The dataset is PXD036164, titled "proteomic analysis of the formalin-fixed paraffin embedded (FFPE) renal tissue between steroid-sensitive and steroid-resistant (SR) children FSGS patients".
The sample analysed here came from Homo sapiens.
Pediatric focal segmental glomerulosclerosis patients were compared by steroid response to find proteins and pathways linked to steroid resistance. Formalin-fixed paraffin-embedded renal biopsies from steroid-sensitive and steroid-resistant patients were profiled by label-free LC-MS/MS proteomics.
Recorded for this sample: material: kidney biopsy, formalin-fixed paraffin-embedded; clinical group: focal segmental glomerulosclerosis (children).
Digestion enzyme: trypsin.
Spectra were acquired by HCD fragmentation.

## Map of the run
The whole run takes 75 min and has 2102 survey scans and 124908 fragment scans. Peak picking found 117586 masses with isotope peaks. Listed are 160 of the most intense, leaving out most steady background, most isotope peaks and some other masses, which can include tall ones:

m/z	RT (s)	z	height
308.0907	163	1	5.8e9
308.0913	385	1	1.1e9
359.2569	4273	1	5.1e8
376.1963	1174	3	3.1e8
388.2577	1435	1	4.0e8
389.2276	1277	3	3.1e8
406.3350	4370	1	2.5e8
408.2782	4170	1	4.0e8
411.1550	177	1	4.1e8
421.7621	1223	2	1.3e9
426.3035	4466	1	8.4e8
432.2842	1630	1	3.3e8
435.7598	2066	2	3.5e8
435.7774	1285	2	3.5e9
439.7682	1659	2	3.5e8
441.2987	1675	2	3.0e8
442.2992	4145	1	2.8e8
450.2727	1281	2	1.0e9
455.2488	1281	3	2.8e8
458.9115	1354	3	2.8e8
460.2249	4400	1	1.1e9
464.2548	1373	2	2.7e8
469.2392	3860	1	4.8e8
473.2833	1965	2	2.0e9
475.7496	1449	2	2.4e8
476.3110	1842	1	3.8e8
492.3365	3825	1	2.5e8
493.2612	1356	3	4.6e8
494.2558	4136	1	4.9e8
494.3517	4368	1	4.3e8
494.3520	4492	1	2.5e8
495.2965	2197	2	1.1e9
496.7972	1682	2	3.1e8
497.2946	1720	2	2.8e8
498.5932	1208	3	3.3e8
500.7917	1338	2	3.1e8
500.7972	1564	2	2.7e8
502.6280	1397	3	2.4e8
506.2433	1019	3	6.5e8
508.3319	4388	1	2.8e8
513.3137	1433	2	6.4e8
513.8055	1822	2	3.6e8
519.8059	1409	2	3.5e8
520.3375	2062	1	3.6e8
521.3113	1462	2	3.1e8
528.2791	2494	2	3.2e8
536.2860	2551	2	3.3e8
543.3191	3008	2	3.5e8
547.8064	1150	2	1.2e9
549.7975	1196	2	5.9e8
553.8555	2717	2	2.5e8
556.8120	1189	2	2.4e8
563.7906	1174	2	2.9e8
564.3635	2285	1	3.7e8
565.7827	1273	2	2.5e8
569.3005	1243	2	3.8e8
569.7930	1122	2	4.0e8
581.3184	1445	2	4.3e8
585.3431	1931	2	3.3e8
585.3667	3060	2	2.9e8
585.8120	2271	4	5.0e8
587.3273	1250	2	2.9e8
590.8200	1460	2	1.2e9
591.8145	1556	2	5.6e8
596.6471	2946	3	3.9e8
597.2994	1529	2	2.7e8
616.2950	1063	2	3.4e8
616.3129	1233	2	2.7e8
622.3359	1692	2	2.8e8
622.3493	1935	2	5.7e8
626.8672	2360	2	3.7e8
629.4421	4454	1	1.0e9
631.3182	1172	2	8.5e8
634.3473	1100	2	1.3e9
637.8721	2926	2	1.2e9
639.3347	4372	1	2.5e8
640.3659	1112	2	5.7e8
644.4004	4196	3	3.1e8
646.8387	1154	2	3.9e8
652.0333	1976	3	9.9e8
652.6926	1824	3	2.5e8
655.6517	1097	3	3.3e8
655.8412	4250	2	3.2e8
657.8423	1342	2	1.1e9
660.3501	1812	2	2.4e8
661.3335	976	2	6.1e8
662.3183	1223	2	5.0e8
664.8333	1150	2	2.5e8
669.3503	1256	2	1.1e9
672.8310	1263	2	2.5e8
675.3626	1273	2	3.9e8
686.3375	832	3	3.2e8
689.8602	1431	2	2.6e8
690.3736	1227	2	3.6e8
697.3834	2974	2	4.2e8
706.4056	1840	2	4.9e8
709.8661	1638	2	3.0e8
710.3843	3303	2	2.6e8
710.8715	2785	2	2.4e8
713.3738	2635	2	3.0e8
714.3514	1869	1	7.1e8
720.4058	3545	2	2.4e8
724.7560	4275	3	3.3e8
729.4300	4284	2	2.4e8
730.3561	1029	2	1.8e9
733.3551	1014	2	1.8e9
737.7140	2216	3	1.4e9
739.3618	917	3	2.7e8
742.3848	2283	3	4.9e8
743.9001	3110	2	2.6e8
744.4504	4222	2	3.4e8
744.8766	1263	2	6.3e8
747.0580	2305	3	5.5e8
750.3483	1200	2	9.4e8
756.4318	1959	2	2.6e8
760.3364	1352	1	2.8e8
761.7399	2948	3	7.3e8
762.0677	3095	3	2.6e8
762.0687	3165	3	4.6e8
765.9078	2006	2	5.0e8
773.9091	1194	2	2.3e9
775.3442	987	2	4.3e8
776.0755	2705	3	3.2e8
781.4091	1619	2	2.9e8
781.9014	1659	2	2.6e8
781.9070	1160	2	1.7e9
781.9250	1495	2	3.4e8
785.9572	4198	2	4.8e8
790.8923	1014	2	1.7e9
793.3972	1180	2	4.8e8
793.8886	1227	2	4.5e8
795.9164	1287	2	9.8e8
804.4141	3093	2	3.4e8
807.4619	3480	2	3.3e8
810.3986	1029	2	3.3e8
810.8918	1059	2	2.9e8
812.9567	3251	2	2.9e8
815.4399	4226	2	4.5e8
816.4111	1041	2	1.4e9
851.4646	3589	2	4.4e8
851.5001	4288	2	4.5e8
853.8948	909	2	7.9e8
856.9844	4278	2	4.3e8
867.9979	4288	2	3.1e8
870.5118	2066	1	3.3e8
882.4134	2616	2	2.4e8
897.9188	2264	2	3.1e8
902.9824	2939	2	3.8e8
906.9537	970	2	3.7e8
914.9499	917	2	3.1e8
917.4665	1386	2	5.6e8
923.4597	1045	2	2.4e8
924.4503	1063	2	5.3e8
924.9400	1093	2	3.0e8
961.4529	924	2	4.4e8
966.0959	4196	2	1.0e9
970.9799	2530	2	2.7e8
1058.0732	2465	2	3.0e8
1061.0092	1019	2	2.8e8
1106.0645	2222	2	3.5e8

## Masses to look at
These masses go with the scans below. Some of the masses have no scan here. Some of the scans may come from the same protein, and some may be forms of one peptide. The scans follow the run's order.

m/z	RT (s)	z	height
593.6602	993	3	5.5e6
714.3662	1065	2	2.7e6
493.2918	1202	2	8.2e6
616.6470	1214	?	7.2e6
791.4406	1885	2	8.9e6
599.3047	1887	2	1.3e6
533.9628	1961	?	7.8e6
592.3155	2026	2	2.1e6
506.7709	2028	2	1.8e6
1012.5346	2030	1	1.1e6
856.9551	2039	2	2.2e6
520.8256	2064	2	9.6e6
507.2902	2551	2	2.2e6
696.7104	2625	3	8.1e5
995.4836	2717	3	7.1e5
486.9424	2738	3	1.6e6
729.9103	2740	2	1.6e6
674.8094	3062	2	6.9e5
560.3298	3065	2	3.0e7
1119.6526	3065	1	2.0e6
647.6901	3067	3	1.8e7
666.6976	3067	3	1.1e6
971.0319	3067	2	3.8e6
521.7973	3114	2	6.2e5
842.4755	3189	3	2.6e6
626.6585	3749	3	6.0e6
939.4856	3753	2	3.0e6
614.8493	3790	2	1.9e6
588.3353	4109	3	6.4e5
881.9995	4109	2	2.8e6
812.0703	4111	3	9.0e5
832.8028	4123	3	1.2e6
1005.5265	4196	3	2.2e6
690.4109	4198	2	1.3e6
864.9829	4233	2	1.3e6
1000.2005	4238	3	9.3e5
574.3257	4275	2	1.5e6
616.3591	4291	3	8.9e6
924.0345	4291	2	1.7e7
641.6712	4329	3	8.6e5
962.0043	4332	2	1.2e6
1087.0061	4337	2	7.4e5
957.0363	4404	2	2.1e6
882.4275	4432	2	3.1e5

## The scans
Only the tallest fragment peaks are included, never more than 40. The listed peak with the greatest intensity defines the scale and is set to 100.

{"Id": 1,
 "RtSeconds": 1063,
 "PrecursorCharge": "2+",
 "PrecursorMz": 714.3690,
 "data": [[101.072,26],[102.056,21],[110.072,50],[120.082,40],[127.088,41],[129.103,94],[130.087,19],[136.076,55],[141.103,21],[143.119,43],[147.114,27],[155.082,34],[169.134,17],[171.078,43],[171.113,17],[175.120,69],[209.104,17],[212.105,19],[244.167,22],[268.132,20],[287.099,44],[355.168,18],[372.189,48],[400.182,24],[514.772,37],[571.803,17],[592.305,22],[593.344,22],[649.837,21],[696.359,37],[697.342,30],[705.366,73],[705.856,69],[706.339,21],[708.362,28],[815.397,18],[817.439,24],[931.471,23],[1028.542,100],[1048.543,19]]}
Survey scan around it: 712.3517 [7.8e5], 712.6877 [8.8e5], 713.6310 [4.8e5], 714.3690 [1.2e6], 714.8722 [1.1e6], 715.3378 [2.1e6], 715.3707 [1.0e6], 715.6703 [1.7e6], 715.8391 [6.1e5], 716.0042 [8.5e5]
Labelled peaks: 101.072 [immonium Q], 129.103 [y1-H2O], 130.087 [y1-NH3], 147.114 [y1], 287.099 [b4], 372.189 [a5], 400.182 [b5], 514.772 [y9^2], 705.366 [prec-H2O^2], 705.856 [prec-NH3^2], 817.439 [y7], 931.471 [y8], 1028.542 [y9]
Peptide call: GGGDLPNSQE[Methyl]ALQK
Chance of being right: 0.35
Other possibilities: anything else (prob. 0.65)
Protein: Putative hydrolase DDAH2 (DDAH2, O95865), if the peptide is right

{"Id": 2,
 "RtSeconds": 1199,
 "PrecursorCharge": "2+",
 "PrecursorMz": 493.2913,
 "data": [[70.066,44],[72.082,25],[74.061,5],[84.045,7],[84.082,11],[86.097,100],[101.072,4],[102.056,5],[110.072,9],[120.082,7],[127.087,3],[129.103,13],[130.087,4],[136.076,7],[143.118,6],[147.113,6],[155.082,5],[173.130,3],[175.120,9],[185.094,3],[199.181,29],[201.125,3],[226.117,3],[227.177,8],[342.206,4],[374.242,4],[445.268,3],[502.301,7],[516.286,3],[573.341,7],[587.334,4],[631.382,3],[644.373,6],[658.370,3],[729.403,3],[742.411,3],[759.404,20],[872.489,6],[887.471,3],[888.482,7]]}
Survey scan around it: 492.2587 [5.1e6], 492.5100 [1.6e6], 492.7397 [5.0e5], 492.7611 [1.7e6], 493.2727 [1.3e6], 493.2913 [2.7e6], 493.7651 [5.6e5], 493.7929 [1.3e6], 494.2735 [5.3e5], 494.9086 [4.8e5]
Labelled peaks: 84.082 [immonium K-NH3], 86.097 [immonium L/I], 129.103 [y1-H2O], 130.087 [y1-NH3], 147.113 [y1], 199.181 [a2], 227.177 [b2], 342.206 [b3], 374.242 [y3], 502.301 [y5], 573.341 [y6], 644.373 [y7], 759.404 [y8], 872.489 [y9]
Peptide call: ILDAAGANLK
Chance of being right: 0.99
Protein: Glyoxylate reductase/hydroxypyruvate reductase (GRHPR, Q9UBQ7)

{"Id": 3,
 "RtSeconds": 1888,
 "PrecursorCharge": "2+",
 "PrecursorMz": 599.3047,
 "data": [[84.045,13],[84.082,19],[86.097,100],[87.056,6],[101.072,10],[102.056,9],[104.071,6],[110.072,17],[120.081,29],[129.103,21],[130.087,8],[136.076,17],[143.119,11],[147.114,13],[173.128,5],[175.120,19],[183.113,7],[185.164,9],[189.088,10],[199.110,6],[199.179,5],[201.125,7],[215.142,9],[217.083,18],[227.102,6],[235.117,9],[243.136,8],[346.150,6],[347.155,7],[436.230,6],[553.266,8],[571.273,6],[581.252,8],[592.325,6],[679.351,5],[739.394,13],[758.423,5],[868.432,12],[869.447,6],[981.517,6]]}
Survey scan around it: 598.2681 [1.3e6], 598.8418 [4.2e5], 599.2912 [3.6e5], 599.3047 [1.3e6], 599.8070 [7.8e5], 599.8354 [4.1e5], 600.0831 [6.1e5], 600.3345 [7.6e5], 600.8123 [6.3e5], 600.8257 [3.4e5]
Labelled peaks: 84.045 [immonium E-H2O], 86.097 [immonium L/I], 87.056 [immonium N], 102.056 [immonium E], 120.081 [immonium F], 175.120 [y1], 189.088 [a2], 215.142 [internal EL-CO], 217.083 [b2], 243.136 [internal EL], 436.230 [y3], 592.325 [y4], 739.394 [y5], 868.432 [y6], 981.517 [y7]
Peptide call: SELEFK[Formyl]FNR
Chance of being right: 0.90
Protein: N-acetylneuraminate-9-phosphate synthase (NANS, Q9NR45)

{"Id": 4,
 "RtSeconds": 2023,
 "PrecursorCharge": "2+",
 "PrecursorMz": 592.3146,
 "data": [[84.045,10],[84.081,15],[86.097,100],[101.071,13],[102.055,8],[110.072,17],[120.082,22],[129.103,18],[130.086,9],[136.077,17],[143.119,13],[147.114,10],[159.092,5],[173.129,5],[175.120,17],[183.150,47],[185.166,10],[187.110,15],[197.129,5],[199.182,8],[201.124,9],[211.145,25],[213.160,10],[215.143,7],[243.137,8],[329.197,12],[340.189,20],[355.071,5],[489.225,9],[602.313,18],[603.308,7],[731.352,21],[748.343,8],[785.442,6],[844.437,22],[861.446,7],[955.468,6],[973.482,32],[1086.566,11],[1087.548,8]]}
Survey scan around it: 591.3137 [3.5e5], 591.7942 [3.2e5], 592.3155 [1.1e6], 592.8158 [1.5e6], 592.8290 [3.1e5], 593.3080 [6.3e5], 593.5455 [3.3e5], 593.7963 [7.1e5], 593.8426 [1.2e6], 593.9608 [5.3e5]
Labelled peaks: 84.045 [immonium E-H2O], 86.097 [immonium L/I], 102.055 [immonium E], 175.120 [y1], 183.150 [a2], 211.145 [b2], 243.137 [internal LE], 329.197 [y3], 340.189 [b3], 489.225 [y4], 602.313 [y5], 731.352 [y6], 844.437 [y7], 955.468 [y8-H2O], 973.482 [y8], 1086.566 [y9]
Peptide call: PLELELC[Carbamidomethyl]PGR
Chance of being right: 0.99
Protein: N-acetylneuraminate-9-phosphate synthase (NANS, Q9NR45)

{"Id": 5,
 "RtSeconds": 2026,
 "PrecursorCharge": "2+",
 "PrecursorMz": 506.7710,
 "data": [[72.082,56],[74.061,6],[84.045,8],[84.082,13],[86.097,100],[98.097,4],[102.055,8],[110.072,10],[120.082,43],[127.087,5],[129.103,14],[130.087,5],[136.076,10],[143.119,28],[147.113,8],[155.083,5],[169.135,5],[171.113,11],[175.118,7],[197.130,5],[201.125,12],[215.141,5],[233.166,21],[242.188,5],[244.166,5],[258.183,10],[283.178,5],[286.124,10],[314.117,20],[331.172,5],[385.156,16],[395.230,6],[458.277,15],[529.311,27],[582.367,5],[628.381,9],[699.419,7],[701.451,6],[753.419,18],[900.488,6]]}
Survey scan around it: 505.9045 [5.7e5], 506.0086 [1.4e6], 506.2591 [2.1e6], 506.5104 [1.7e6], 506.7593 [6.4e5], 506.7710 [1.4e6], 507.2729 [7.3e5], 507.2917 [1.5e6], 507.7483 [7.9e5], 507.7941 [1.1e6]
Labelled peaks: 72.082 [immonium V], 74.061 [a1], 84.082 [immonium K-NH3], 120.082 [immonium F], 129.103 [y1-H2O], 130.087 [y1-NH3], 147.113 [y1], 201.125 [b2], 395.230 [y3], 458.277 [b4]
Peptide call: TVRTC[Carbamidomethyl]TFK
Chance of being right: 0.95
Protein: E3 ubiquitin-protein ligase TRIM22 (TRIM22, Q8IYM9)

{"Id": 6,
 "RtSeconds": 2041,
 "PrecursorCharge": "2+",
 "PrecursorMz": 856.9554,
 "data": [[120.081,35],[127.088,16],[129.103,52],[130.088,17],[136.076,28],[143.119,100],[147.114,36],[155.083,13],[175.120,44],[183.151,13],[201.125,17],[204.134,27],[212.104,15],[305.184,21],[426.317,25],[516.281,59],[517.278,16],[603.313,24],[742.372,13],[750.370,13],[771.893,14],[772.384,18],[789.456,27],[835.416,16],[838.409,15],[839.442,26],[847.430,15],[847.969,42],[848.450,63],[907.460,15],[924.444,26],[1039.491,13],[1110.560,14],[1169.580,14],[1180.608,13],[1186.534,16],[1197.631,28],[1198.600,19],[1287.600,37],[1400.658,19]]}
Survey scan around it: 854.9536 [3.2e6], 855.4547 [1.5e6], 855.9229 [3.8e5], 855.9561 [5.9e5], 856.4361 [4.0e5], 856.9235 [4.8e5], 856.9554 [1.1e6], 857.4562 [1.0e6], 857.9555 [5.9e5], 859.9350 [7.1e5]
Labelled peaks: 120.081 [immonium F], 129.103 [y1-H2O], 130.088 [y1-NH3], 143.119 [a2], 147.114 [y1], 204.134 [y2], 212.104 [internal PN], 305.184 [y3], 426.317 [b4], 516.281 [y5], 603.313 [y6], 750.370 [y7], 771.893 [y14^2], 789.456 [b7], 848.450 [prec-NH3^2], 924.444 [y9], 1039.491 [y10], 1180.608 [b11-NH3], 1186.534 [y11], 1197.631 [b11], 1287.600 [y12], 1400.658 [y13]
Peptide call: GLK[Methyl]LTFDSSFSPNTGK
Chance of being right: 0.90
Protein: Non-selective voltage-gated ion channel VDAC1 (VDAC1, P21796)

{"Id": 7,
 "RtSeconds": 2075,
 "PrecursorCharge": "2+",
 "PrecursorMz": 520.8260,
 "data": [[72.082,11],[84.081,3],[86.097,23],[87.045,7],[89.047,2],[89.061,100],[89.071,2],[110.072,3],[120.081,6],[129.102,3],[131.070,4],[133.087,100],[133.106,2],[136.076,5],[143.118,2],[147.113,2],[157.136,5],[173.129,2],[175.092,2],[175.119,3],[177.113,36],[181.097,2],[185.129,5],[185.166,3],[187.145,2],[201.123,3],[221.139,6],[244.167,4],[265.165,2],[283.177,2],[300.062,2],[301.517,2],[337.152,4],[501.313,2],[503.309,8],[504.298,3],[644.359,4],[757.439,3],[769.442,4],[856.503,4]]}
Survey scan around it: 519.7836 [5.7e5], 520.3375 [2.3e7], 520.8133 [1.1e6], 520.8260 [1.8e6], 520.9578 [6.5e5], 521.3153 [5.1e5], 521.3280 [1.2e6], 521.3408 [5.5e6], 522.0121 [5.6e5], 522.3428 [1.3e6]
Labelled peaks: 72.082 [immonium V], 84.081 [immonium K-NH3], 86.097 [immonium L/I], 129.102 [y1-H2O], 147.113 [y1], 157.136 [a2], 185.129 [b2], 244.167 [y2], 283.177 [y3-H2O], 644.359 [y6], 757.439 [y7], 856.503 [y8]
Peptide call: ALVLTEIGPK
Chance of being right: 0.99
Protein: Inositol monophosphatase 2 (IMPA2, O14732)

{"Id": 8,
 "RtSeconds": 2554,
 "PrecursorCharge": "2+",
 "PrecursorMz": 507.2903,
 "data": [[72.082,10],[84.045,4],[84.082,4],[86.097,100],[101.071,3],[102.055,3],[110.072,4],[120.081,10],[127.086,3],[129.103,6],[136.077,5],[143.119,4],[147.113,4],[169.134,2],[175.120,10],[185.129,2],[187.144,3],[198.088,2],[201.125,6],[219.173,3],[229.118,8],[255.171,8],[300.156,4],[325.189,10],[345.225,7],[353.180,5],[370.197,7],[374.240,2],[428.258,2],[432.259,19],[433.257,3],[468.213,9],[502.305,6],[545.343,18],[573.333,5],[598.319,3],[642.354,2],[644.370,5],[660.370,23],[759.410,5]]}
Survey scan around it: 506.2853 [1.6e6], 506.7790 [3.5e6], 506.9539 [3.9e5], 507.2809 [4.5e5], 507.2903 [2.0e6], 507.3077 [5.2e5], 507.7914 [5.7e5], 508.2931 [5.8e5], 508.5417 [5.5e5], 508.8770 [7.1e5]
Relative to scan 2, the neutral mass is about 28.00 Da heavier. Shared peaks include scan 2's y1, y3, y5, y6, y7 and y8. Shifted by that mass: scan 2's b2 to 255.171, b3 to 370.197.
Labelled peaks: 84.082 [immonium K-NH3], 86.097 [immonium L/I], 129.103 [y1-H2O], 147.113 [y1], 201.125 [internal LD-CO], 229.118 [internal LD], 255.171 [b2], 300.156 [internal LDA], 370.197 [b3], 374.240 [y3], 428.258 [y4-NH3], 502.305 [y5], 573.333 [y6], 644.370 [y7], 759.410 [y8]
Peptide call: [Formyl]-ILDAAGANLK
Chance of being right: 0.90
Protein: Glyoxylate reductase/hydroxypyruvate reductase (GRHPR, Q9UBQ7)

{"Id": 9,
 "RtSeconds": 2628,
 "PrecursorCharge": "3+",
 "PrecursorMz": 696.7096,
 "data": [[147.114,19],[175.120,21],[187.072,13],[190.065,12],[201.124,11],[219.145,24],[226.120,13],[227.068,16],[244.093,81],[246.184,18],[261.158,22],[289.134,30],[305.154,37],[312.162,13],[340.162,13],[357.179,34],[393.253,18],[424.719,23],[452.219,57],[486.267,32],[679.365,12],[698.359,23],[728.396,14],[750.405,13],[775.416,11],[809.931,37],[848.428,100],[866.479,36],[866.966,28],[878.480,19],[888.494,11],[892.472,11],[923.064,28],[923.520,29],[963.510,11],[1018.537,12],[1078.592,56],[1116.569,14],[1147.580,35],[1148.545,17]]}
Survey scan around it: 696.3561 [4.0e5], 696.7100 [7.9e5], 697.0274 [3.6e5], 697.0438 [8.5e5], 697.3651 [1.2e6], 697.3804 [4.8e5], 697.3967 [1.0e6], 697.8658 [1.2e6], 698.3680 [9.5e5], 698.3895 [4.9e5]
Labelled peaks: 147.114 [y1], 227.068 [b2-NH3], 244.093 [b2], 261.158 [y2], 340.162 [internal PQN], 357.179 [b3], 486.267 [y4], 698.359 [y6-NH3], 728.396 [y12^2], 809.931 [y13^2], 866.479 [y14^2]
Peptide call: DQLIYNLLK[Methyl]EEQTPQNK
Chance of being right: 0.20
Other possibilities: DQLIYNLLKE[Methyl]EQTPQNK (prob. 0.05); DQLIYNLLKEE[Methyl]QTPQNK (prob. 0.05); anything else (prob. 0.70)
The peaks do not settle the modification site.
Protein: L-lactate dehydrogenase A chain (LDHA, P00338), if the peptide is right

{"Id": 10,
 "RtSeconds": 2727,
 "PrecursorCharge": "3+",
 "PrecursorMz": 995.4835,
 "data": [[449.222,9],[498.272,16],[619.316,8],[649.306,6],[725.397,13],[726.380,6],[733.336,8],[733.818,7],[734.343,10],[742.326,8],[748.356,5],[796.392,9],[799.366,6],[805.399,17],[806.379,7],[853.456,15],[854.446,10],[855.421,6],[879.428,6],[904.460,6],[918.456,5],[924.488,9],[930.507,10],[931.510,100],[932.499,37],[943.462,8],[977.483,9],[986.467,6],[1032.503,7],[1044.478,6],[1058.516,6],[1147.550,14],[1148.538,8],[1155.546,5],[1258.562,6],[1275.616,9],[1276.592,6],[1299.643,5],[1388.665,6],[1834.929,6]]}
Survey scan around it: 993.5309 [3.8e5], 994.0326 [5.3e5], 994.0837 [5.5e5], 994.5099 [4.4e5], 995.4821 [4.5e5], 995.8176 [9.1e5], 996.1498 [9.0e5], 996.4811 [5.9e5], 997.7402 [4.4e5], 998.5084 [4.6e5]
Labelled peaks: 449.222 [y4], 619.316 [y6], 733.818 [b14-NH3^2], 734.343 [y7], 742.326 [b14^2], 805.399 [y8], 855.421 [b16^2], 918.456 [y9], 1032.503 [y10], 1147.550 [y11], 1258.562 [y12-NH3], 1275.616 [y12], 1388.665 [y13]
Peptide call: [Carbamidomethyl]-TPGAVNAC[Carbamidomethyl]HLSC[Carbamidomethyl]SALLQDNIADAVAC[Carbamidomethyl]AK
Chance of being right: 0.20
Other possibilities: TPGAVNAC[Carbamidomethyl]H[Carbamidomethyl]LSC[Carbamidomethyl]SALLQDNIADAVAC[Carbamidomethyl]AK (prob. 0.15); anything else (prob. 0.65)
The peaks do not settle the modification site.
Protein: Lysozyme C (LYZ, P61626), if the peptide is right

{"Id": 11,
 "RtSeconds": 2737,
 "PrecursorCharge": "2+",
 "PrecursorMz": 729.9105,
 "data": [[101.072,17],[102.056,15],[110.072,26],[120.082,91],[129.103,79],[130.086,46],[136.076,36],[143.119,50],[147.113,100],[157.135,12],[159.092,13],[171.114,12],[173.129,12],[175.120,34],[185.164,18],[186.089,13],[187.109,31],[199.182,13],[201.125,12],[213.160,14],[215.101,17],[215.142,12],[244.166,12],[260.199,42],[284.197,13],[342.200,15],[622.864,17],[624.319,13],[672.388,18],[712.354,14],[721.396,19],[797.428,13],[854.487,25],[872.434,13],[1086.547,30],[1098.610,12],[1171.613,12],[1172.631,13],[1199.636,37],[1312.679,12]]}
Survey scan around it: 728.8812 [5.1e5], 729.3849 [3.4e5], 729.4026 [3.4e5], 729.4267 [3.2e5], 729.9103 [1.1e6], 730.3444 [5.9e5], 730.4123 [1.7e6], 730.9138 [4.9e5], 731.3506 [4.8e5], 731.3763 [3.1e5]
Labelled peaks: 120.082 [immonium F], 129.103 [y1-H2O], 130.086 [y1-NH3], 136.076 [immonium Y], 143.119 [internal GL-CO], 147.113 [y1], 171.114 [internal GL], 187.109 [a2], 215.101 [b2], 244.166 [internal TK[Methyl]], 260.199 [y2], 284.197 [internal GLI], 622.864 [y11^2], 672.388 [y12^2], 721.396 [prec-NH3^2], 854.487 [y8], 1086.547 [b10], 1199.636 [b11], 1312.679 [b12]
Peptide call: DVFTK[Methyl]GYGFGLIK
Chance of being right: 0.85
Other possibilities: anything else (prob. 0.15)
Protein: Non-selective voltage-gated ion channel VDAC1 (VDAC1, P21796)

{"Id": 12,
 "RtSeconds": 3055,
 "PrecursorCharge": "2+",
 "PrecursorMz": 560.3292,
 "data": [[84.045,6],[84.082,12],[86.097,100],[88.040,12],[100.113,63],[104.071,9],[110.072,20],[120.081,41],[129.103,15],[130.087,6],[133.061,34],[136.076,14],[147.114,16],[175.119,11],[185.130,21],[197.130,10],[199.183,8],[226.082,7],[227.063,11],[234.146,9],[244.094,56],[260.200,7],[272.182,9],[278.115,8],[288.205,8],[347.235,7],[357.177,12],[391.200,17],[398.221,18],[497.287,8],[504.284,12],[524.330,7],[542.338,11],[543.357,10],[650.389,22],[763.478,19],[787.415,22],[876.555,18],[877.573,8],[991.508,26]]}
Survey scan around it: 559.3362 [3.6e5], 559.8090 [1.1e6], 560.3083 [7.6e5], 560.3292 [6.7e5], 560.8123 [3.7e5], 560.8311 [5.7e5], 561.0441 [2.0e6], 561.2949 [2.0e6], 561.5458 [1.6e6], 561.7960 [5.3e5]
Labelled peaks: 84.045 [immonium Q-NH3], 84.082 [immonium K-NH3], 86.097 [immonium L/I], 88.040 [a1], 129.103 [y1-H2O], 130.087 [y1-NH3], 136.076 [immonium Y], 147.114 [y1], 226.082 [b2-H2O], 227.063 [b2-NH3], 244.094 [b2], 260.200 [y2], 278.115 [internal YN], 357.177 [b3], 391.200 [internal IYN], 504.284 [internal LIYN], 650.389 [y5], 763.478 [y6], 876.555 [y7]
Peptide call: DQLIYNLLK
Chance of being right: 0.99
Protein: L-lactate dehydrogenase A chain (LDHA, P00338)

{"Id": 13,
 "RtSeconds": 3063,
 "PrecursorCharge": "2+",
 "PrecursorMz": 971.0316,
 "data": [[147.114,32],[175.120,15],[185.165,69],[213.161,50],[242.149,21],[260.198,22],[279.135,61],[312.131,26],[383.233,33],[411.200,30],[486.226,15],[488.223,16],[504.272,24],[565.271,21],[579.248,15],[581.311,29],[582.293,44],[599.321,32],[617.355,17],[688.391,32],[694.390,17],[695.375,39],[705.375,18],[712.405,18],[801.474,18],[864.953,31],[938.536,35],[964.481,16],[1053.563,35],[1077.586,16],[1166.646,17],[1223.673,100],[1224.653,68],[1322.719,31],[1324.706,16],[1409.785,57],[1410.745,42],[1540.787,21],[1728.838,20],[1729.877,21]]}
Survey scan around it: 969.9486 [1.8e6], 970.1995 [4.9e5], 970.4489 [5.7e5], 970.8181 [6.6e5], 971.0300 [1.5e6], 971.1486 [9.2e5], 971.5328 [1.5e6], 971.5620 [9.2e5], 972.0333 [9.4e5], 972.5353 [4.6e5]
Labelled peaks: 147.114 [y1], 185.165 [a2], 213.161 [b2], 260.198 [y2], 383.233 [b4-H2O], 504.272 [y4], 617.355 [y5], 688.391 [y6], 801.474 [y7], 864.953 [y16^2], 938.536 [y8], 1053.563 [y9], 1166.646 [y10], 1223.673 [y11], 1322.719 [y12], 1324.706 [b13], 1409.785 [y13]
Peptide call: VISTMSVGIDHLALDEIK
Chance of being right: 0.99
Protein: Glyoxylate reductase/hydroxypyruvate reductase (GRHPR, Q9UBQ7)

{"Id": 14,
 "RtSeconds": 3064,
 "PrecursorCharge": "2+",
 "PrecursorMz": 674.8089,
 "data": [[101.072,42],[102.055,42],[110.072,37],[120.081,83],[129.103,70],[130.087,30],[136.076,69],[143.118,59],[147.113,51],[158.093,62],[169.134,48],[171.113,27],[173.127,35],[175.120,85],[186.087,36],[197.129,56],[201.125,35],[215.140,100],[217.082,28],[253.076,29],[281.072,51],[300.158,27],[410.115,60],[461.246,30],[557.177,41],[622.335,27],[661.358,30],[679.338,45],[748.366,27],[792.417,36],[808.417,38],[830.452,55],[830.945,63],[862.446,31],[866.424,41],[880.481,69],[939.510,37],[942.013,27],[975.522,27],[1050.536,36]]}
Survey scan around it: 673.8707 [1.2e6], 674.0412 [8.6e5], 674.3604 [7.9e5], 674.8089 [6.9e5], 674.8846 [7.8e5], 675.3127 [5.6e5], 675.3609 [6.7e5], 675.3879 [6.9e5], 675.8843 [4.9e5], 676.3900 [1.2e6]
Labelled peaks: 102.055 [immonium E], 110.072 [immonium H], 120.081 [immonium F], 158.093 [y1-NH3], 175.120 [y1], 253.076 [a2], 281.072 [b2], 410.115 [b3], 461.246 [y7-H2O^2], 557.177 [b4], 679.338 [y5], 792.417 [y6], 939.510 [y7], 1050.536 [y8-H2O]
Peptide call: C[Pyro-carbamidomethyl]HEFLIFEDR
Chance of being right: 0.70
Other possibilities: anything else (prob. 0.30)
Protein: Uridine 5'-monophosphate synthase (UMPS, P11172), if the peptide is right

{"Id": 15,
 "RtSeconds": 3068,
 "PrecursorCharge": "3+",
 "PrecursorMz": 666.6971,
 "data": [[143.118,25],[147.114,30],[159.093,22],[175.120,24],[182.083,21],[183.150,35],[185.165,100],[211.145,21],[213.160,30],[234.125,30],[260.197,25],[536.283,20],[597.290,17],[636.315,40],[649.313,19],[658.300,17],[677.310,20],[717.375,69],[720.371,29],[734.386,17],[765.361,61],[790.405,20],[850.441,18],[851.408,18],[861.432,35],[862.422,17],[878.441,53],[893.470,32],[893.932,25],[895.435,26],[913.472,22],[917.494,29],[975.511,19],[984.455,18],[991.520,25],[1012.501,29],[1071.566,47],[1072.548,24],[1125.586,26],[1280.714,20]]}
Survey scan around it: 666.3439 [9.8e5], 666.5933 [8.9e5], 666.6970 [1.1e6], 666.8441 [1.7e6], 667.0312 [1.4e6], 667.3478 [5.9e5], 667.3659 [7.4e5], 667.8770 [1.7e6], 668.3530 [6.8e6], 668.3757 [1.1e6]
Labelled peaks: no ion series assigned
Peptide call: not identified

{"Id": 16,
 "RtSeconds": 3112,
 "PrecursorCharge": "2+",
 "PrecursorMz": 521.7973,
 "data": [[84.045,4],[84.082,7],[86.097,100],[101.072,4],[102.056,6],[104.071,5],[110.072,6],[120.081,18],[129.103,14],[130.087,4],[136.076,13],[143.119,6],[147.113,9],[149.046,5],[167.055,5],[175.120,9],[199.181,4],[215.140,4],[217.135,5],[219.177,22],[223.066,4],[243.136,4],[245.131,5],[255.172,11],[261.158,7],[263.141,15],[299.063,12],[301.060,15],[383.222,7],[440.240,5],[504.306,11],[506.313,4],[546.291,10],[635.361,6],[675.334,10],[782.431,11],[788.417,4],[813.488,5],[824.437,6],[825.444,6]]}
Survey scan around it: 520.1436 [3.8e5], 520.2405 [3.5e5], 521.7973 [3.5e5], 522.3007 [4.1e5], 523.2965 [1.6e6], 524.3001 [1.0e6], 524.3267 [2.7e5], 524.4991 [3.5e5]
Labelled peaks: 84.045 [immonium E-H2O], 84.082 [immonium K-NH3], 86.097 [immonium L/I], 102.056 [immonium E], 129.103 [y1-H2O], 130.087 [y1-NH3], 147.113 [y1], 215.140 [internal LE-CO], 243.136 [internal LE], 255.172 [b2], 261.158 [y2], 546.291 [y5], 675.334 [y6], 782.431 [b7], 788.417 [y7]
Peptide call: [Formyl]-LLLEGVENK
Chance of being right: 0.85
Other possibilities: anything else (prob. 0.15)
Protein: Long-chain-fatty-acid--CoA ligase 1 (ACSL1, P33121)

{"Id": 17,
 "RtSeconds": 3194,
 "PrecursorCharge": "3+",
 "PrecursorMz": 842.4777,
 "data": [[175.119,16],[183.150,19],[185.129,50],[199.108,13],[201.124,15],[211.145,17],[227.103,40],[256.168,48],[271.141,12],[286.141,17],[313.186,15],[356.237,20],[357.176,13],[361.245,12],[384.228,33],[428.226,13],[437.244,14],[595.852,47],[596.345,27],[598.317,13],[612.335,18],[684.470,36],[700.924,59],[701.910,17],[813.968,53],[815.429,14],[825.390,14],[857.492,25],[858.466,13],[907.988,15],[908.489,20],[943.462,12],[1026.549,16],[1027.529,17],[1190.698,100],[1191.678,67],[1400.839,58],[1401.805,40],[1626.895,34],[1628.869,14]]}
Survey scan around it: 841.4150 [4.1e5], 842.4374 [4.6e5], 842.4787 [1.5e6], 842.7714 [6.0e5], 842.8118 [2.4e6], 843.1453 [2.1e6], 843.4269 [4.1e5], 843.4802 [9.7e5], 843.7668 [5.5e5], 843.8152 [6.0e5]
Labelled peaks: 183.150 [internal PL-CO], 185.129 [b2], 199.108 [internal PT], 201.124 [internal VT], 211.145 [internal PL], 227.103 [internal PE], 256.168 [b3], 271.141 [internal AAAG], 286.141 [internal GLD], 313.186 [internal AAGL], 361.245 [y3], 384.228 [b5], 437.244 [internal PEPL], 595.852 [y10^2], 612.335 [b7], 684.470 [y6], 700.924 [y12^2], 813.968 [y14^2], 857.492 [y15^2], 1026.549 [b20^2], 1190.698 [y10], 1400.839 [y12]
Peptide call: IAAAGLDVTSPEPLPTNH[Carbamidomethyl]PLLTLK
Chance of being right: 0.70
Other possibilities: anything else (prob. 0.30)
Protein: Glyoxylate reductase/hydroxypyruvate reductase (GRHPR, Q9UBQ7), if the peptide is right

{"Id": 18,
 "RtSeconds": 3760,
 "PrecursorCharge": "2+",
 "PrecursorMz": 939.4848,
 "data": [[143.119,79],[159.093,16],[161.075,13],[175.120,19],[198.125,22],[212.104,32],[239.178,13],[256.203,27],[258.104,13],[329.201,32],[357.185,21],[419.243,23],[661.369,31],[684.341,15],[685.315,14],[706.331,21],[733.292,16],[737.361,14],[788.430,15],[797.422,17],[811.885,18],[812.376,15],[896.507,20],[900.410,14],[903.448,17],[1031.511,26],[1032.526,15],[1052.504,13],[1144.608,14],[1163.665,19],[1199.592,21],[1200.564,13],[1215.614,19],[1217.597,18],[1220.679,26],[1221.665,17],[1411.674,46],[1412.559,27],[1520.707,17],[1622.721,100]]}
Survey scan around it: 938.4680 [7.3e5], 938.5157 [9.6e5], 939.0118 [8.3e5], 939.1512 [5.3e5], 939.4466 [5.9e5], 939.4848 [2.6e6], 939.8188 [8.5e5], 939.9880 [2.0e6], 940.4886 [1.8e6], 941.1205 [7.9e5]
Labelled peaks: 175.120 [y1], 239.178 [b2-NH3], 256.203 [b2], 419.243 [y3], 661.369 [y5], 706.331 [y11^2], 811.885 [y13^2], 1052.504 [y8], 1199.592 [y9], 1200.564 [b10-NH3], 1217.597 [b10], 1411.674 [y11], 1622.721 [y13]
Peptide call: K[Methyl]IPNPDFFEDLEPFR
Chance of being right: 0.90
Protein: Calnexin (CANX, P27824)

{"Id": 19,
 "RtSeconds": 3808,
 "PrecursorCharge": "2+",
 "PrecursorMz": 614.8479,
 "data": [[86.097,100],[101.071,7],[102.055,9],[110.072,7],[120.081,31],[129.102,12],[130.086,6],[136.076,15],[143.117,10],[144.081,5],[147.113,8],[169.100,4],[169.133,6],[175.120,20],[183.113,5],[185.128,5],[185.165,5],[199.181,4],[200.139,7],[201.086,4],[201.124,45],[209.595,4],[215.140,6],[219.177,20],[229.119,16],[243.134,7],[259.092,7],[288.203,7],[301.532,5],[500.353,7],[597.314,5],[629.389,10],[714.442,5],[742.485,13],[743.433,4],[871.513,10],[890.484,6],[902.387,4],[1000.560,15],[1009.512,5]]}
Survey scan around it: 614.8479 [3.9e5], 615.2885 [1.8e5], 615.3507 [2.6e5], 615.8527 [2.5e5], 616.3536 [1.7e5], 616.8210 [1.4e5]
Labelled peaks: 86.097 [immonium L/I], 102.055 [immonium E], 175.120 [y1], 201.124 [a2], 215.140 [internal LE-CO], 229.119 [b2], 243.134 [internal LE], 259.092 [internal EE], 288.203 [y2], 500.353 [y4], 629.389 [y5], 742.485 [y6], 871.513 [y7], 1000.560 [y8]
Peptide call: DLEELEVILR
Chance of being right: 0.99
Protein: Regulator of microtubule dynamics protein 3 (RMDN3, Q96TC7)

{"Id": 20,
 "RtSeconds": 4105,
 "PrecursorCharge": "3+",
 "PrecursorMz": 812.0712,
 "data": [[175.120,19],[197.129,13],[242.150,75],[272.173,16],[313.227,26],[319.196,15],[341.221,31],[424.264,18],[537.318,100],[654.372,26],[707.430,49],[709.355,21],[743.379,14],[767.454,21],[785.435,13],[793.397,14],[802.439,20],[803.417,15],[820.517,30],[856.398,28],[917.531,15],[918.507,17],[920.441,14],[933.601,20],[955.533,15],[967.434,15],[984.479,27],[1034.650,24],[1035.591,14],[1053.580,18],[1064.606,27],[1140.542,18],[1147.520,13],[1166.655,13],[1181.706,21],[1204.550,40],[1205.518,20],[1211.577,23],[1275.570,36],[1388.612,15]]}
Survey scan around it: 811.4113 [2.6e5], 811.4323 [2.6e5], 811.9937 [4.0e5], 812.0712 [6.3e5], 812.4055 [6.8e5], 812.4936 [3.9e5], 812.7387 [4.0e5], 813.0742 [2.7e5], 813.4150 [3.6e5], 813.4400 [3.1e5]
Labelled peaks: 242.150 [b3], 313.227 [a4], 319.196 [y3], 341.221 [b4], 709.355 [y6], 785.435 [b8-H2O], 803.417 [b8], 856.398 [y7], 967.434 [y8-NH3], 1140.542 [y10-CH4SO], 1147.520 [y9], 1204.550 [y10], 1211.577 [y11-CH4SO], 1275.570 [y11]
Peptide call: GALVLGYEGWLAGYQM[Oxidation]NFETAK
Chance of being right: 0.90
Protein: Non-selective voltage-gated ion channel VDAC1 (VDAC1, P21796)

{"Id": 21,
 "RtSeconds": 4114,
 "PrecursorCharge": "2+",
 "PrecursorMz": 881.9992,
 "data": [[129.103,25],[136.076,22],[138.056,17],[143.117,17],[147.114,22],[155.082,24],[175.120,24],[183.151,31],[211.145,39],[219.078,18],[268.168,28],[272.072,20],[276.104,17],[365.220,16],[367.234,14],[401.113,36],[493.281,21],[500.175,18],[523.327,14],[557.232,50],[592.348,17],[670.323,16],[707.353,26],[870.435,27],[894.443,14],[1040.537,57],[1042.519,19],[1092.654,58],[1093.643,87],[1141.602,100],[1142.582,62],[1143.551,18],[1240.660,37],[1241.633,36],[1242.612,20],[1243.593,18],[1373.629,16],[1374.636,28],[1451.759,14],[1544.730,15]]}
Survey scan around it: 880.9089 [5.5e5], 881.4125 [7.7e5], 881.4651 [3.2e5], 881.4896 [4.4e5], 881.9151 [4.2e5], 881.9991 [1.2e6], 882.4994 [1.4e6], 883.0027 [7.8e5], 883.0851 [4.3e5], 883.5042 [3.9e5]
Labelled peaks: 129.103 [y1-H2O], 136.076 [immonium Y], 147.114 [y1], 268.168 [internal LGP], 365.220 [y3], 367.234 [internal GPLV], 493.281 [y4], 523.327 [b6], 592.348 [y5], 870.435 [y7], 1040.537 [y9], 1141.602 [y10], 1240.660 [y11]
Peptide call: AALGPLVTGLYDVQAFK
Chance of being right: 0.99
Protein: Uridine 5'-monophosphate synthase (UMPS, P11172)

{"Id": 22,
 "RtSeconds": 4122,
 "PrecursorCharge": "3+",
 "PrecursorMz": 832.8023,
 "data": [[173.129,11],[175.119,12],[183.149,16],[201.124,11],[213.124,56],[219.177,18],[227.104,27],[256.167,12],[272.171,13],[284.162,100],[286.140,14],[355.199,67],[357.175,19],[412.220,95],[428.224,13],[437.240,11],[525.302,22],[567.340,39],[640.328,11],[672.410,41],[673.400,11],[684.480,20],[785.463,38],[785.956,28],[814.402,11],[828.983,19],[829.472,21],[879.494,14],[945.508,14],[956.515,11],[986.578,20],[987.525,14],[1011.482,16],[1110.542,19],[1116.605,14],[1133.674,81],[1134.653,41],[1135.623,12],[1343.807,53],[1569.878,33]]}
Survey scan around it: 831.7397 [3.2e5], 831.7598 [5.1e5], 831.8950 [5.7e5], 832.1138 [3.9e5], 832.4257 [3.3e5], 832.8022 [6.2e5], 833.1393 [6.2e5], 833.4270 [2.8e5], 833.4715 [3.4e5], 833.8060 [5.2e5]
Labelled peaks: 173.129 [internal VT-CO], 201.124 [internal VT], 213.124 [b2], 227.104 [internal PE], 256.167 [a3], 284.162 [b3], 286.140 [internal GLD], 355.199 [b4], 357.175 [internal AGLD], 412.220 [b5], 437.240 [internal PEPL], 525.302 [b6], 567.340 [y10^2], 640.328 [b7], 672.410 [y12^2], 785.463 [y14^2], 828.983 [y15^2], 879.494 [y16^2], 1133.674 [y10], 1343.807 [y12]
Peptide call: [Formyl]-IAAAGLDVTSPEPLPTNHPLLTLK
Chance of being right: 0.40
Other possibilities: anything else (prob. 0.60)
Protein: Glyoxylate reductase/hydroxypyruvate reductase (GRHPR, Q9UBQ7), if the peptide is right

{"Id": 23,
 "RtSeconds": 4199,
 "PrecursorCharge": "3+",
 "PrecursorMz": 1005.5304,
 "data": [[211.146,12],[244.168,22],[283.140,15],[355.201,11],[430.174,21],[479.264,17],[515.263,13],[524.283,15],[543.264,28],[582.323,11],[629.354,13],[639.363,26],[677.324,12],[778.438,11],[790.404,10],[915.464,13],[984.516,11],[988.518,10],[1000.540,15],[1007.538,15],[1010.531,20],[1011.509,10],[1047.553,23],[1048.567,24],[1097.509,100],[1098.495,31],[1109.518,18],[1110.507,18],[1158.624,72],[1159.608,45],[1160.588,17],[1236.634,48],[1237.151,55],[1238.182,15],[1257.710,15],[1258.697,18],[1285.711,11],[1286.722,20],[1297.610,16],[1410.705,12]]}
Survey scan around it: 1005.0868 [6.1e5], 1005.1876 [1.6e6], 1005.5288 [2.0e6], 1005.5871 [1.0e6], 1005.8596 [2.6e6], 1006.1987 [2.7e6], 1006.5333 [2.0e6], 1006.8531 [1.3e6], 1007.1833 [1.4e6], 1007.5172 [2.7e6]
Labelled peaks: 244.168 [y2], 283.140 [internal PGQ], 355.201 [y3-NH3], 430.174 [b4], 479.264 [b5-CH4SO], 543.264 [b5], 1010.531 [y19^2], 1158.624 [y11], 1286.722 [y12], 1410.705 [b13-NH3]
Peptide call: M[Oxidation]PGQLPILEGEVFDSVKPGLSAFVDQPK
Chance of being right: 0.60
Other possibilities: anything else (prob. 0.40)
Protein: Nucleoside diphosphate phosphatase ENTPD5 (ENTPD5, O75356), if the peptide is right

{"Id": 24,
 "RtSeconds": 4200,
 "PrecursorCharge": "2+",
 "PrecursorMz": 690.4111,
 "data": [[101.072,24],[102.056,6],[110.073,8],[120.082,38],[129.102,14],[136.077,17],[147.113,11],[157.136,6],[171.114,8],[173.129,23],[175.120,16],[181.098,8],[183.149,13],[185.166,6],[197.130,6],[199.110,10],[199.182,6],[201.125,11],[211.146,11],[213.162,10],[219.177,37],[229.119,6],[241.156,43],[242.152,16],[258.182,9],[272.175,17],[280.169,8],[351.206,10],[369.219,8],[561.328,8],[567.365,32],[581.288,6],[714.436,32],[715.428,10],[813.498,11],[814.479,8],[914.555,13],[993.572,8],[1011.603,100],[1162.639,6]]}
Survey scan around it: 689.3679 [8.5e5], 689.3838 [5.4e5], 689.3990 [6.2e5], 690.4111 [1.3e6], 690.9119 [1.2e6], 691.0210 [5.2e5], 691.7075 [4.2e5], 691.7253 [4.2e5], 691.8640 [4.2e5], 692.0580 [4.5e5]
Labelled peaks: 101.072 [immonium Q], 120.082 [immonium F], 171.114 [internal PT-CO], 173.129 [internal TV-CO], 175.120 [y1], 181.098 [internal PT-H2O], 197.130 [internal PV], 199.110 [internal PT], 201.125 [internal TV], 213.162 [a2], 241.156 [b2], 242.152 [internal LQ], 272.175 [y2], 351.206 [b3-H2O], 369.219 [b3], 561.328 [y10-H2O^2], 567.365 [y5], 714.436 [y6], 813.498 [y7], 914.555 [y8], 1011.603 [y9]
Peptide call: [Formyl]-VLQPTVFPVVPR
Chance of being right: 0.70
Other possibilities: anything else (prob. 0.30)
Protein: Long-chain-fatty-acid--CoA ligase 1 (ACSL1, P33121), if the peptide is right

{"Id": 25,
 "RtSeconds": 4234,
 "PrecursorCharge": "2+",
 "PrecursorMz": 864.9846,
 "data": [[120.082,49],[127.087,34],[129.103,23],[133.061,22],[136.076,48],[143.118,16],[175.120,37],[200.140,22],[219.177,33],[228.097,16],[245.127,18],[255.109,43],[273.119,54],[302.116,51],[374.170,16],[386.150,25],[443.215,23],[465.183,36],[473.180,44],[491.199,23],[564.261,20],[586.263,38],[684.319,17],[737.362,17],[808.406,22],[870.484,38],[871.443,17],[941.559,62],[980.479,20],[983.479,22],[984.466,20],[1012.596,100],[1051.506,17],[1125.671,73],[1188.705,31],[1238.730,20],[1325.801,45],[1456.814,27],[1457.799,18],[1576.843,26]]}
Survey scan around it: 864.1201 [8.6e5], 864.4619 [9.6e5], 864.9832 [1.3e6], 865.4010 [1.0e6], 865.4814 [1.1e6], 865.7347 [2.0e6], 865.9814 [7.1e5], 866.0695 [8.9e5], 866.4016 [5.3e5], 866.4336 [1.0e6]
Labelled peaks: 175.120 [y1], 245.127 [a2], 255.109 [b2-H2O], 273.119 [b2], 386.150 [b3-H2O], 473.180 [b4-H2O], 491.199 [b4], 586.263 [b5-H2O], 941.559 [y9], 1012.596 [y10], 1125.671 [y11], 1325.801 [y13], 1456.814 [y14]
Peptide call: [Carbamidomethyl]-NTMSLLAANNLLAGLR
Chance of being right: 0.35
Other possibilities: anything else (prob. 0.65)
Protein: Glyoxylate reductase/hydroxypyruvate reductase (GRHPR, Q9UBQ7), if the peptide is right

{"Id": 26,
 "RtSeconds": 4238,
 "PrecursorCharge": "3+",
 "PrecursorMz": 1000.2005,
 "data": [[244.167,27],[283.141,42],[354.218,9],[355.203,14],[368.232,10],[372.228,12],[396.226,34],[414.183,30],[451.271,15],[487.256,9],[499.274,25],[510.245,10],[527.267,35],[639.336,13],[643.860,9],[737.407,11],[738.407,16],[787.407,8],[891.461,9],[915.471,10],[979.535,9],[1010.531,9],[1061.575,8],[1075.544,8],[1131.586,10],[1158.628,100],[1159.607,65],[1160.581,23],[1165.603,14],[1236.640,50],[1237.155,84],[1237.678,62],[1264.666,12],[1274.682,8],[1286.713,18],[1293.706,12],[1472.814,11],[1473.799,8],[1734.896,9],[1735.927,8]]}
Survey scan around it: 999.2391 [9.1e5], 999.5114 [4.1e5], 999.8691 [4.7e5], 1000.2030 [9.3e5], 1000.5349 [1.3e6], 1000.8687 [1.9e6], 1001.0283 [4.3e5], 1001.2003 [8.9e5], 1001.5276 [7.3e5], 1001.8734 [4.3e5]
Labelled peaks: 244.167 [y2], 283.141 [internal PGQ], 354.218 [y3-H2O], 355.203 [y3-NH3], 372.228 [y3], 396.226 [internal PGQL], 414.183 [b4], 487.256 [y4], 499.274 [a5], 510.245 [b5-NH3], 527.267 [b5], 639.336 [internal PILEGE], 643.860 [y12^2], 737.407 [b7], 787.407 [y7-NH3], 891.461 [y8], 979.535 [b9], 1010.531 [y19^2], 1061.575 [y10], 1131.586 [y21^2], 1158.628 [y11], 1165.603 [b11], 1236.640 [y23^2], 1264.666 [b12], 1286.713 [y12], 1472.814 [y14], 1734.896 [y16]
Peptide call: MPGQLPILEGEVFDSVKPGLSAFVDQPK
Chance of being right: 0.98
Protein: Nucleoside diphosphate phosphatase ENTPD5 (ENTPD5, O75356)

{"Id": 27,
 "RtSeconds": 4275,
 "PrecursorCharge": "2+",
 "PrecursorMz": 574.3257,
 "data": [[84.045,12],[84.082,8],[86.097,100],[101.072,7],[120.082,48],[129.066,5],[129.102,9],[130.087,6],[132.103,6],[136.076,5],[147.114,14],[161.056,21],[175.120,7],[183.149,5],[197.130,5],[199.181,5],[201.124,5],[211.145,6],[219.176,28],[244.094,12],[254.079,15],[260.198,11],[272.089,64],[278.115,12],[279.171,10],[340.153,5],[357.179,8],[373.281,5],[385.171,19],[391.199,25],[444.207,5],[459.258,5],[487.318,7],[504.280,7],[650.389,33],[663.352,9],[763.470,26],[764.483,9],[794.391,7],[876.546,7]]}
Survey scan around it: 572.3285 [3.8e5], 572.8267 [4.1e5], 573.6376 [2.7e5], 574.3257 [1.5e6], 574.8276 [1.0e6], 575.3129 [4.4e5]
Against scan 12, the neutral mass is about 27.99 Da heavier. Recurring here: scan 12's y1, y2, y5, y6 and y7. Moved by the same mass: that scan's b2 to 272.089, b3 to 385.171.
Labelled peaks: 84.045 [immonium Q-NH3], 84.082 [immonium K-NH3], 86.097 [immonium L/I], 101.072 [immonium Q], 129.102 [y1-H2O], 130.087 [y1-NH3], 136.076 [immonium Y], 147.114 [y1], 244.094 [a2], 254.079 [b2-H2O], 260.198 [y2], 272.089 [b2], 278.115 [internal YN], 357.179 [a3], 373.281 [y3], 385.171 [b3], 391.199 [internal IYN], 487.318 [y4], 504.280 [internal LIYN], 650.389 [y5], 763.470 [y6], 876.546 [y7]
Peptide call: [Formyl]-DQLIYNLLK
Chance of being right: 0.85
Other possibilities: anything else (prob. 0.15)
Protein: L-lactate dehydrogenase A chain (LDHA, P00338)

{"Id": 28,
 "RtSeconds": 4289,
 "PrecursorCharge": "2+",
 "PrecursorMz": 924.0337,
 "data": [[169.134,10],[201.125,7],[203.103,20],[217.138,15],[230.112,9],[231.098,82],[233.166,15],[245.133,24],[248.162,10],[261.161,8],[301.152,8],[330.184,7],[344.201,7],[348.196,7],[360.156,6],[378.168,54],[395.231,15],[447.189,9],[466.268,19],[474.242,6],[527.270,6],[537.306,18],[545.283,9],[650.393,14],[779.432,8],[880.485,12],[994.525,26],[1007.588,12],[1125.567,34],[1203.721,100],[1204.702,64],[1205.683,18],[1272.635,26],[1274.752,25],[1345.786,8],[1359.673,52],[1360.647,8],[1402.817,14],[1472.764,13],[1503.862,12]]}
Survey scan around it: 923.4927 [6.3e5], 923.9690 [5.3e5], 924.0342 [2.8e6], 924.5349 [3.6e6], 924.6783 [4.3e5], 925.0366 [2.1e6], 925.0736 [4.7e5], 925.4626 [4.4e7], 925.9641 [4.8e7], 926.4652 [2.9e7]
Labelled peaks: 217.138 [a2], 230.112 [internal TGA], 245.133 [b2], 301.152 [internal TGAA], 344.201 [b3], 1007.588 [y9], 1203.721 [y11], 1274.752 [y12], 1345.786 [y13], 1402.817 [y14], 1503.862 [y15]
Peptide call: LMVTGAAPVSATVLTFLR
Chance of being right: 0.90
Protein: Long-chain-fatty-acid--CoA ligase 1 (ACSL1, P33121)

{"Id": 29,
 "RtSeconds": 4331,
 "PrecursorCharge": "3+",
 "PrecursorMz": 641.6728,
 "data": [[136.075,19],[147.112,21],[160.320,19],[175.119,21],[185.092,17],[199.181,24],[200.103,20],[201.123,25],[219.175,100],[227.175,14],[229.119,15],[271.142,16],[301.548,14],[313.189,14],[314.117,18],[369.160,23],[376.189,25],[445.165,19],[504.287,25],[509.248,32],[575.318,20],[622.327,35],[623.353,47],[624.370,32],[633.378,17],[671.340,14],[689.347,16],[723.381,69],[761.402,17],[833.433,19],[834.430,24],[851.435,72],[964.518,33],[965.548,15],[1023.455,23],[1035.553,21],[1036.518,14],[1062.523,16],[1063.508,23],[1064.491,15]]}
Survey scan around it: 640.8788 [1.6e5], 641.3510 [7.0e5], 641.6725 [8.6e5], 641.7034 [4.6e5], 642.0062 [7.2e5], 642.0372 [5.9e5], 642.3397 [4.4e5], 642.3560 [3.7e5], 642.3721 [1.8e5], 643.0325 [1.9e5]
Labelled peaks: 136.075 [immonium Y], 175.119 [y1], 271.142 [internal AQA], 313.189 [internal IAQ], 314.117 [b3-H2O], 445.165 [b4-H2O], 509.248 [y4], 622.327 [y5], 689.347 [b6], 723.381 [y6], 833.433 [y7-H2O], 851.435 [y7], 964.518 [y8], 1035.553 [y9]
Peptide call: EMAMLIAQALQTINYGR
Chance of being right: 0.99
Protein: Inositol monophosphatase 2 (IMPA2, O14732)

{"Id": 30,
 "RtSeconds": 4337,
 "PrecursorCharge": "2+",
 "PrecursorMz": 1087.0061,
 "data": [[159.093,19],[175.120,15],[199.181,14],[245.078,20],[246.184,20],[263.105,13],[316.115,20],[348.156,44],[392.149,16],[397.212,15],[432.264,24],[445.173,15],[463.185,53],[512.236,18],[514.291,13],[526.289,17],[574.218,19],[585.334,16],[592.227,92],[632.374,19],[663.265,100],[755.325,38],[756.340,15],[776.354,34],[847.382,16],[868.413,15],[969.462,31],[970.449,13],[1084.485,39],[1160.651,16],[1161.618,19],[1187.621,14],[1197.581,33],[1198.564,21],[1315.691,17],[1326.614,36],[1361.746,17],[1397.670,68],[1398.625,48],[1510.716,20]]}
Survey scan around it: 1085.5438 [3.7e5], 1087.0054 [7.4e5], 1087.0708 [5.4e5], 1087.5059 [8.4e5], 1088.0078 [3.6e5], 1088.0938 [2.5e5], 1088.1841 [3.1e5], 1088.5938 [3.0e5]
Labelled peaks: no ion series assigned
Peptide call: unassigned

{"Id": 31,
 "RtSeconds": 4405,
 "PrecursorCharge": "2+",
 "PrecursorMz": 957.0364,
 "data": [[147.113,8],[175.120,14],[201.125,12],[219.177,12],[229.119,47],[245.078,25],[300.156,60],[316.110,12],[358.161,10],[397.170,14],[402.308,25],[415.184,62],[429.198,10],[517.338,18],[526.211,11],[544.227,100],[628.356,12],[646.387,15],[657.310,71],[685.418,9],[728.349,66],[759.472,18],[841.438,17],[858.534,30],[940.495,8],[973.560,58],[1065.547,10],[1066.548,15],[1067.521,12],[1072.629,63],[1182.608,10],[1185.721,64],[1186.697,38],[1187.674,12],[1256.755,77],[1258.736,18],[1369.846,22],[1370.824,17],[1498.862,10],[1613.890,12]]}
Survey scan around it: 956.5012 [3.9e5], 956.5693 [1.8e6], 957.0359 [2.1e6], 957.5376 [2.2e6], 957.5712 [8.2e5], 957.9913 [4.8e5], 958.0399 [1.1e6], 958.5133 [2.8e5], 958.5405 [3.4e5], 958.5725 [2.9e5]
Labelled peaks: 147.113 [y1], 201.125 [a2], 229.119 [b2], 245.078 [internal DE], 300.156 [b3], 358.161 [internal DEL], 397.170 [b4-H2O], 402.308 [y3], 415.184 [b4], 429.198 [internal LADE], 517.338 [y4], 526.211 [b5-H2O], 544.227 [b5], 646.387 [y5], 657.310 [b6], 685.418 [y12^2], 728.349 [b7], 759.472 [y6], 841.438 [b8], 858.534 [y7], 940.495 [b9], 973.560 [y8], 1072.629 [y9], 1185.721 [y10], 1256.755 [y11], 1369.846 [y12], 1498.862 [y13], 1613.890 [y14]
Peptide call: DLADELALVDVIEDK[Methyl]LK
Chance of being right: 0.85
Other possibilities: anything else (prob. 0.15)
Protein: L-lactate dehydrogenase A chain (LDHA, P00338)

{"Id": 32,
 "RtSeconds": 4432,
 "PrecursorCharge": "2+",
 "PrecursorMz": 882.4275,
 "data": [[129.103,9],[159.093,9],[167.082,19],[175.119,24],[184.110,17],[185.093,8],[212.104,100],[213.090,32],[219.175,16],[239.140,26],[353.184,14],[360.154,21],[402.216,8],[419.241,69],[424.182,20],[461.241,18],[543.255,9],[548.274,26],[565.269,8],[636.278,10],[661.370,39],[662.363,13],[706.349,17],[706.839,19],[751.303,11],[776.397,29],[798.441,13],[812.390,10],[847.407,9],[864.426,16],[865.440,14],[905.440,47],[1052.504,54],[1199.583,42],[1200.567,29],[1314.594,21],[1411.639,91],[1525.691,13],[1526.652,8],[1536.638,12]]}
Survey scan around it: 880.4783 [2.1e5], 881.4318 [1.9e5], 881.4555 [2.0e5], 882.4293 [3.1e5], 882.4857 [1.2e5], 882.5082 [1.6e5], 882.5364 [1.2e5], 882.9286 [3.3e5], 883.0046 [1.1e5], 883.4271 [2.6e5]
Against scan 18, this peptide measures about 114.11 Da lighter. Shared peaks include that scan's y1, y3, y5, y8 and y9.
Labelled peaks: 175.119 [y1], 184.110 [internal PN-CO], 185.093 [internal PD-CO], 212.104 [internal PN], 213.090 [internal PD], 239.140 [b2], 353.184 [b3], 360.154 [internal PDF], 402.216 [y3-NH3], 419.241 [y3], 424.182 [internal PNPD], 548.274 [y4], 565.269 [b5], 661.370 [y5], 776.397 [y6], 905.440 [y7], 1052.504 [y8], 1199.583 [y9], 1314.594 [y10], 1411.639 [y11], 1525.691 [y12]
Peptide call: [Formyl]-IPNPDFFEDLEPFR
Chance of being right: 0.80
Other possibilities: anything else (prob. 0.20)
Protein: Calnexin (CANX, P27824), if the peptide is right

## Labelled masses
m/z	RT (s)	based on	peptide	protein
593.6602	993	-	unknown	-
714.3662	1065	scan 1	GGGDLPNSQE[Methyl]ALQK (only a guess)	DDAH2, if the peptide is right
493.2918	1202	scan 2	ILDAAGANLK	GRHPR
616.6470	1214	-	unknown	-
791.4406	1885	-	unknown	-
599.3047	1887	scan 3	SELEFK[Formyl]FNR	NANS
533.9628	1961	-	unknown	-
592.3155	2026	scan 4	PLELELC[Carbamidomethyl]PGR	NANS
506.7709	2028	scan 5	TVRTC[Carbamidomethyl]TFK	TRIM22
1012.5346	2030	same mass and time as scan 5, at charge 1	TVRTC[Carbamidomethyl]TFK	TRIM22
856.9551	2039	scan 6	GLK[Methyl]LTFDSSFSPNTGK	VDAC1
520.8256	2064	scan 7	ALVLTEIGPK	IMPA2
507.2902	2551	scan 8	[Formyl]-ILDAAGANLK	GRHPR
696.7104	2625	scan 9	DQLIYNLLK[Methyl]EEQTPQNK (only a guess)	LDHA, if the peptide is right
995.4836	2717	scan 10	[Carbamidomethyl]-TPGAVNAC[Carbamidomethyl]HLSC[Carbamidomethyl]SALLQDNIADAVAC[Carbamidomethyl]AK (only a guess)	LYZ, if the peptide is right
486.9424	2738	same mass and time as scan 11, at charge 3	DVFTK[Methyl]GYGFGLIK	VDAC1
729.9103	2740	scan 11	DVFTK[Methyl]GYGFGLIK	VDAC1
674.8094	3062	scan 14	C[Pyro-carbamidomethyl]HEFLIFEDR (uncertain)	UMPS, if the peptide is right
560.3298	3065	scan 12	DQLIYNLLK	LDHA
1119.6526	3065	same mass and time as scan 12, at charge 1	DQLIYNLLK	LDHA
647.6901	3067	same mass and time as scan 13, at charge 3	VISTMSVGIDHLALDEIK	GRHPR
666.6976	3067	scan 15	unknown	-
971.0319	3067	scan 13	VISTMSVGIDHLALDEIK	GRHPR
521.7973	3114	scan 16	[Formyl]-LLLEGVENK	ACSL1
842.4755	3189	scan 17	IAAAGLDVTSPEPLPTNH[Carbamidomethyl]PLLTLK (uncertain)	GRHPR, if the peptide is right
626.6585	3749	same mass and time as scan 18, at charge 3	K[Methyl]IPNPDFFEDLEPFR	CANX
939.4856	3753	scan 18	K[Methyl]IPNPDFFEDLEPFR	CANX
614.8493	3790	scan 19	DLEELEVILR	RMDN3
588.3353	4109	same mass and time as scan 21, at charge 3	AALGPLVTGLYDVQAFK	UMPS
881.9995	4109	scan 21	AALGPLVTGLYDVQAFK	UMPS
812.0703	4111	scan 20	GALVLGYEGWLAGYQM[Oxidation]NFETAK	VDAC1
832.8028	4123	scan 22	[Formyl]-IAAAGLDVTSPEPLPTNHPLLTLK (only a guess)	GRHPR, if the peptide is right
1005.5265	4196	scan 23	M[Oxidation]PGQLPILEGEVFDSVKPGLSAFVDQPK (uncertain)	ENTPD5, if the peptide is right
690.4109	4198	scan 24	[Formyl]-VLQPTVFPVVPR (uncertain)	ACSL1, if the peptide is right
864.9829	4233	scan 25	[Carbamidomethyl]-NTMSLLAANNLLAGLR (only a guess)	GRHPR, if the peptide is right
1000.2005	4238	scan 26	MPGQLPILEGEVFDSVKPGLSAFVDQPK	ENTPD5
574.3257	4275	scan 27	[Formyl]-DQLIYNLLK	LDHA
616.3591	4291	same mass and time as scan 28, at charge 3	LMVTGAAPVSATVLTFLR	ACSL1
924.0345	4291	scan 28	LMVTGAAPVSATVLTFLR	ACSL1
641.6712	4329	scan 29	EMAMLIAQALQTINYGR	IMPA2
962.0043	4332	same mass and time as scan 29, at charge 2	EMAMLIAQALQTINYGR	IMPA2
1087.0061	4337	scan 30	unknown	-
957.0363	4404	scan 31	DLADELALVDVIEDK[Methyl]LK	LDHA
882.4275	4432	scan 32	[Formyl]-IPNPDFFEDLEPFR (uncertain)	CANX, if the peptide is right

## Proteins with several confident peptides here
- Scans 2, 8 and 13: 2 peptides of Glyoxylate reductase/hydroxypyruvate reductase (GRHPR, Q9UBQ7). These scans cover residues 67-94 of its 328 residues. Scans 17, 22 and 25 may belong here too.
- Scans 3 and 4: 2 peptides of N-acetylneuraminate-9-phosphate synthase (NANS, Q9NR45). These scans cover residues 2-11 and 56-64 of its 359 residues.
- Scans 6, 11 and 20: 3 peptides of Non-selective voltage-gated ion channel VDAC1 (VDAC1, P21796). These scans cover residues 16-28, 94-109 and 140-161 of its 283 residues.
- Scans 7 and 29: 2 peptides of Inositol monophosphatase 2 (IMPA2, O14732). These scans cover residues 168-177 and 268-284 of its 288 residues.
- Scans 12, 27 and 31: 2 peptides of L-lactate dehydrogenase A chain (LDHA, P00338). These scans cover residues 6-14 and 43-59 of its 332 residues. Scan 9 may belong here too.
- Scans 16 and 28: 2 peptides of Long-chain-fatty-acid--CoA ligase 1 (ACSL1, P33121). These scans cover residues 208-216 and 430-447 of its 698 residues. Scan 24 may belong here too.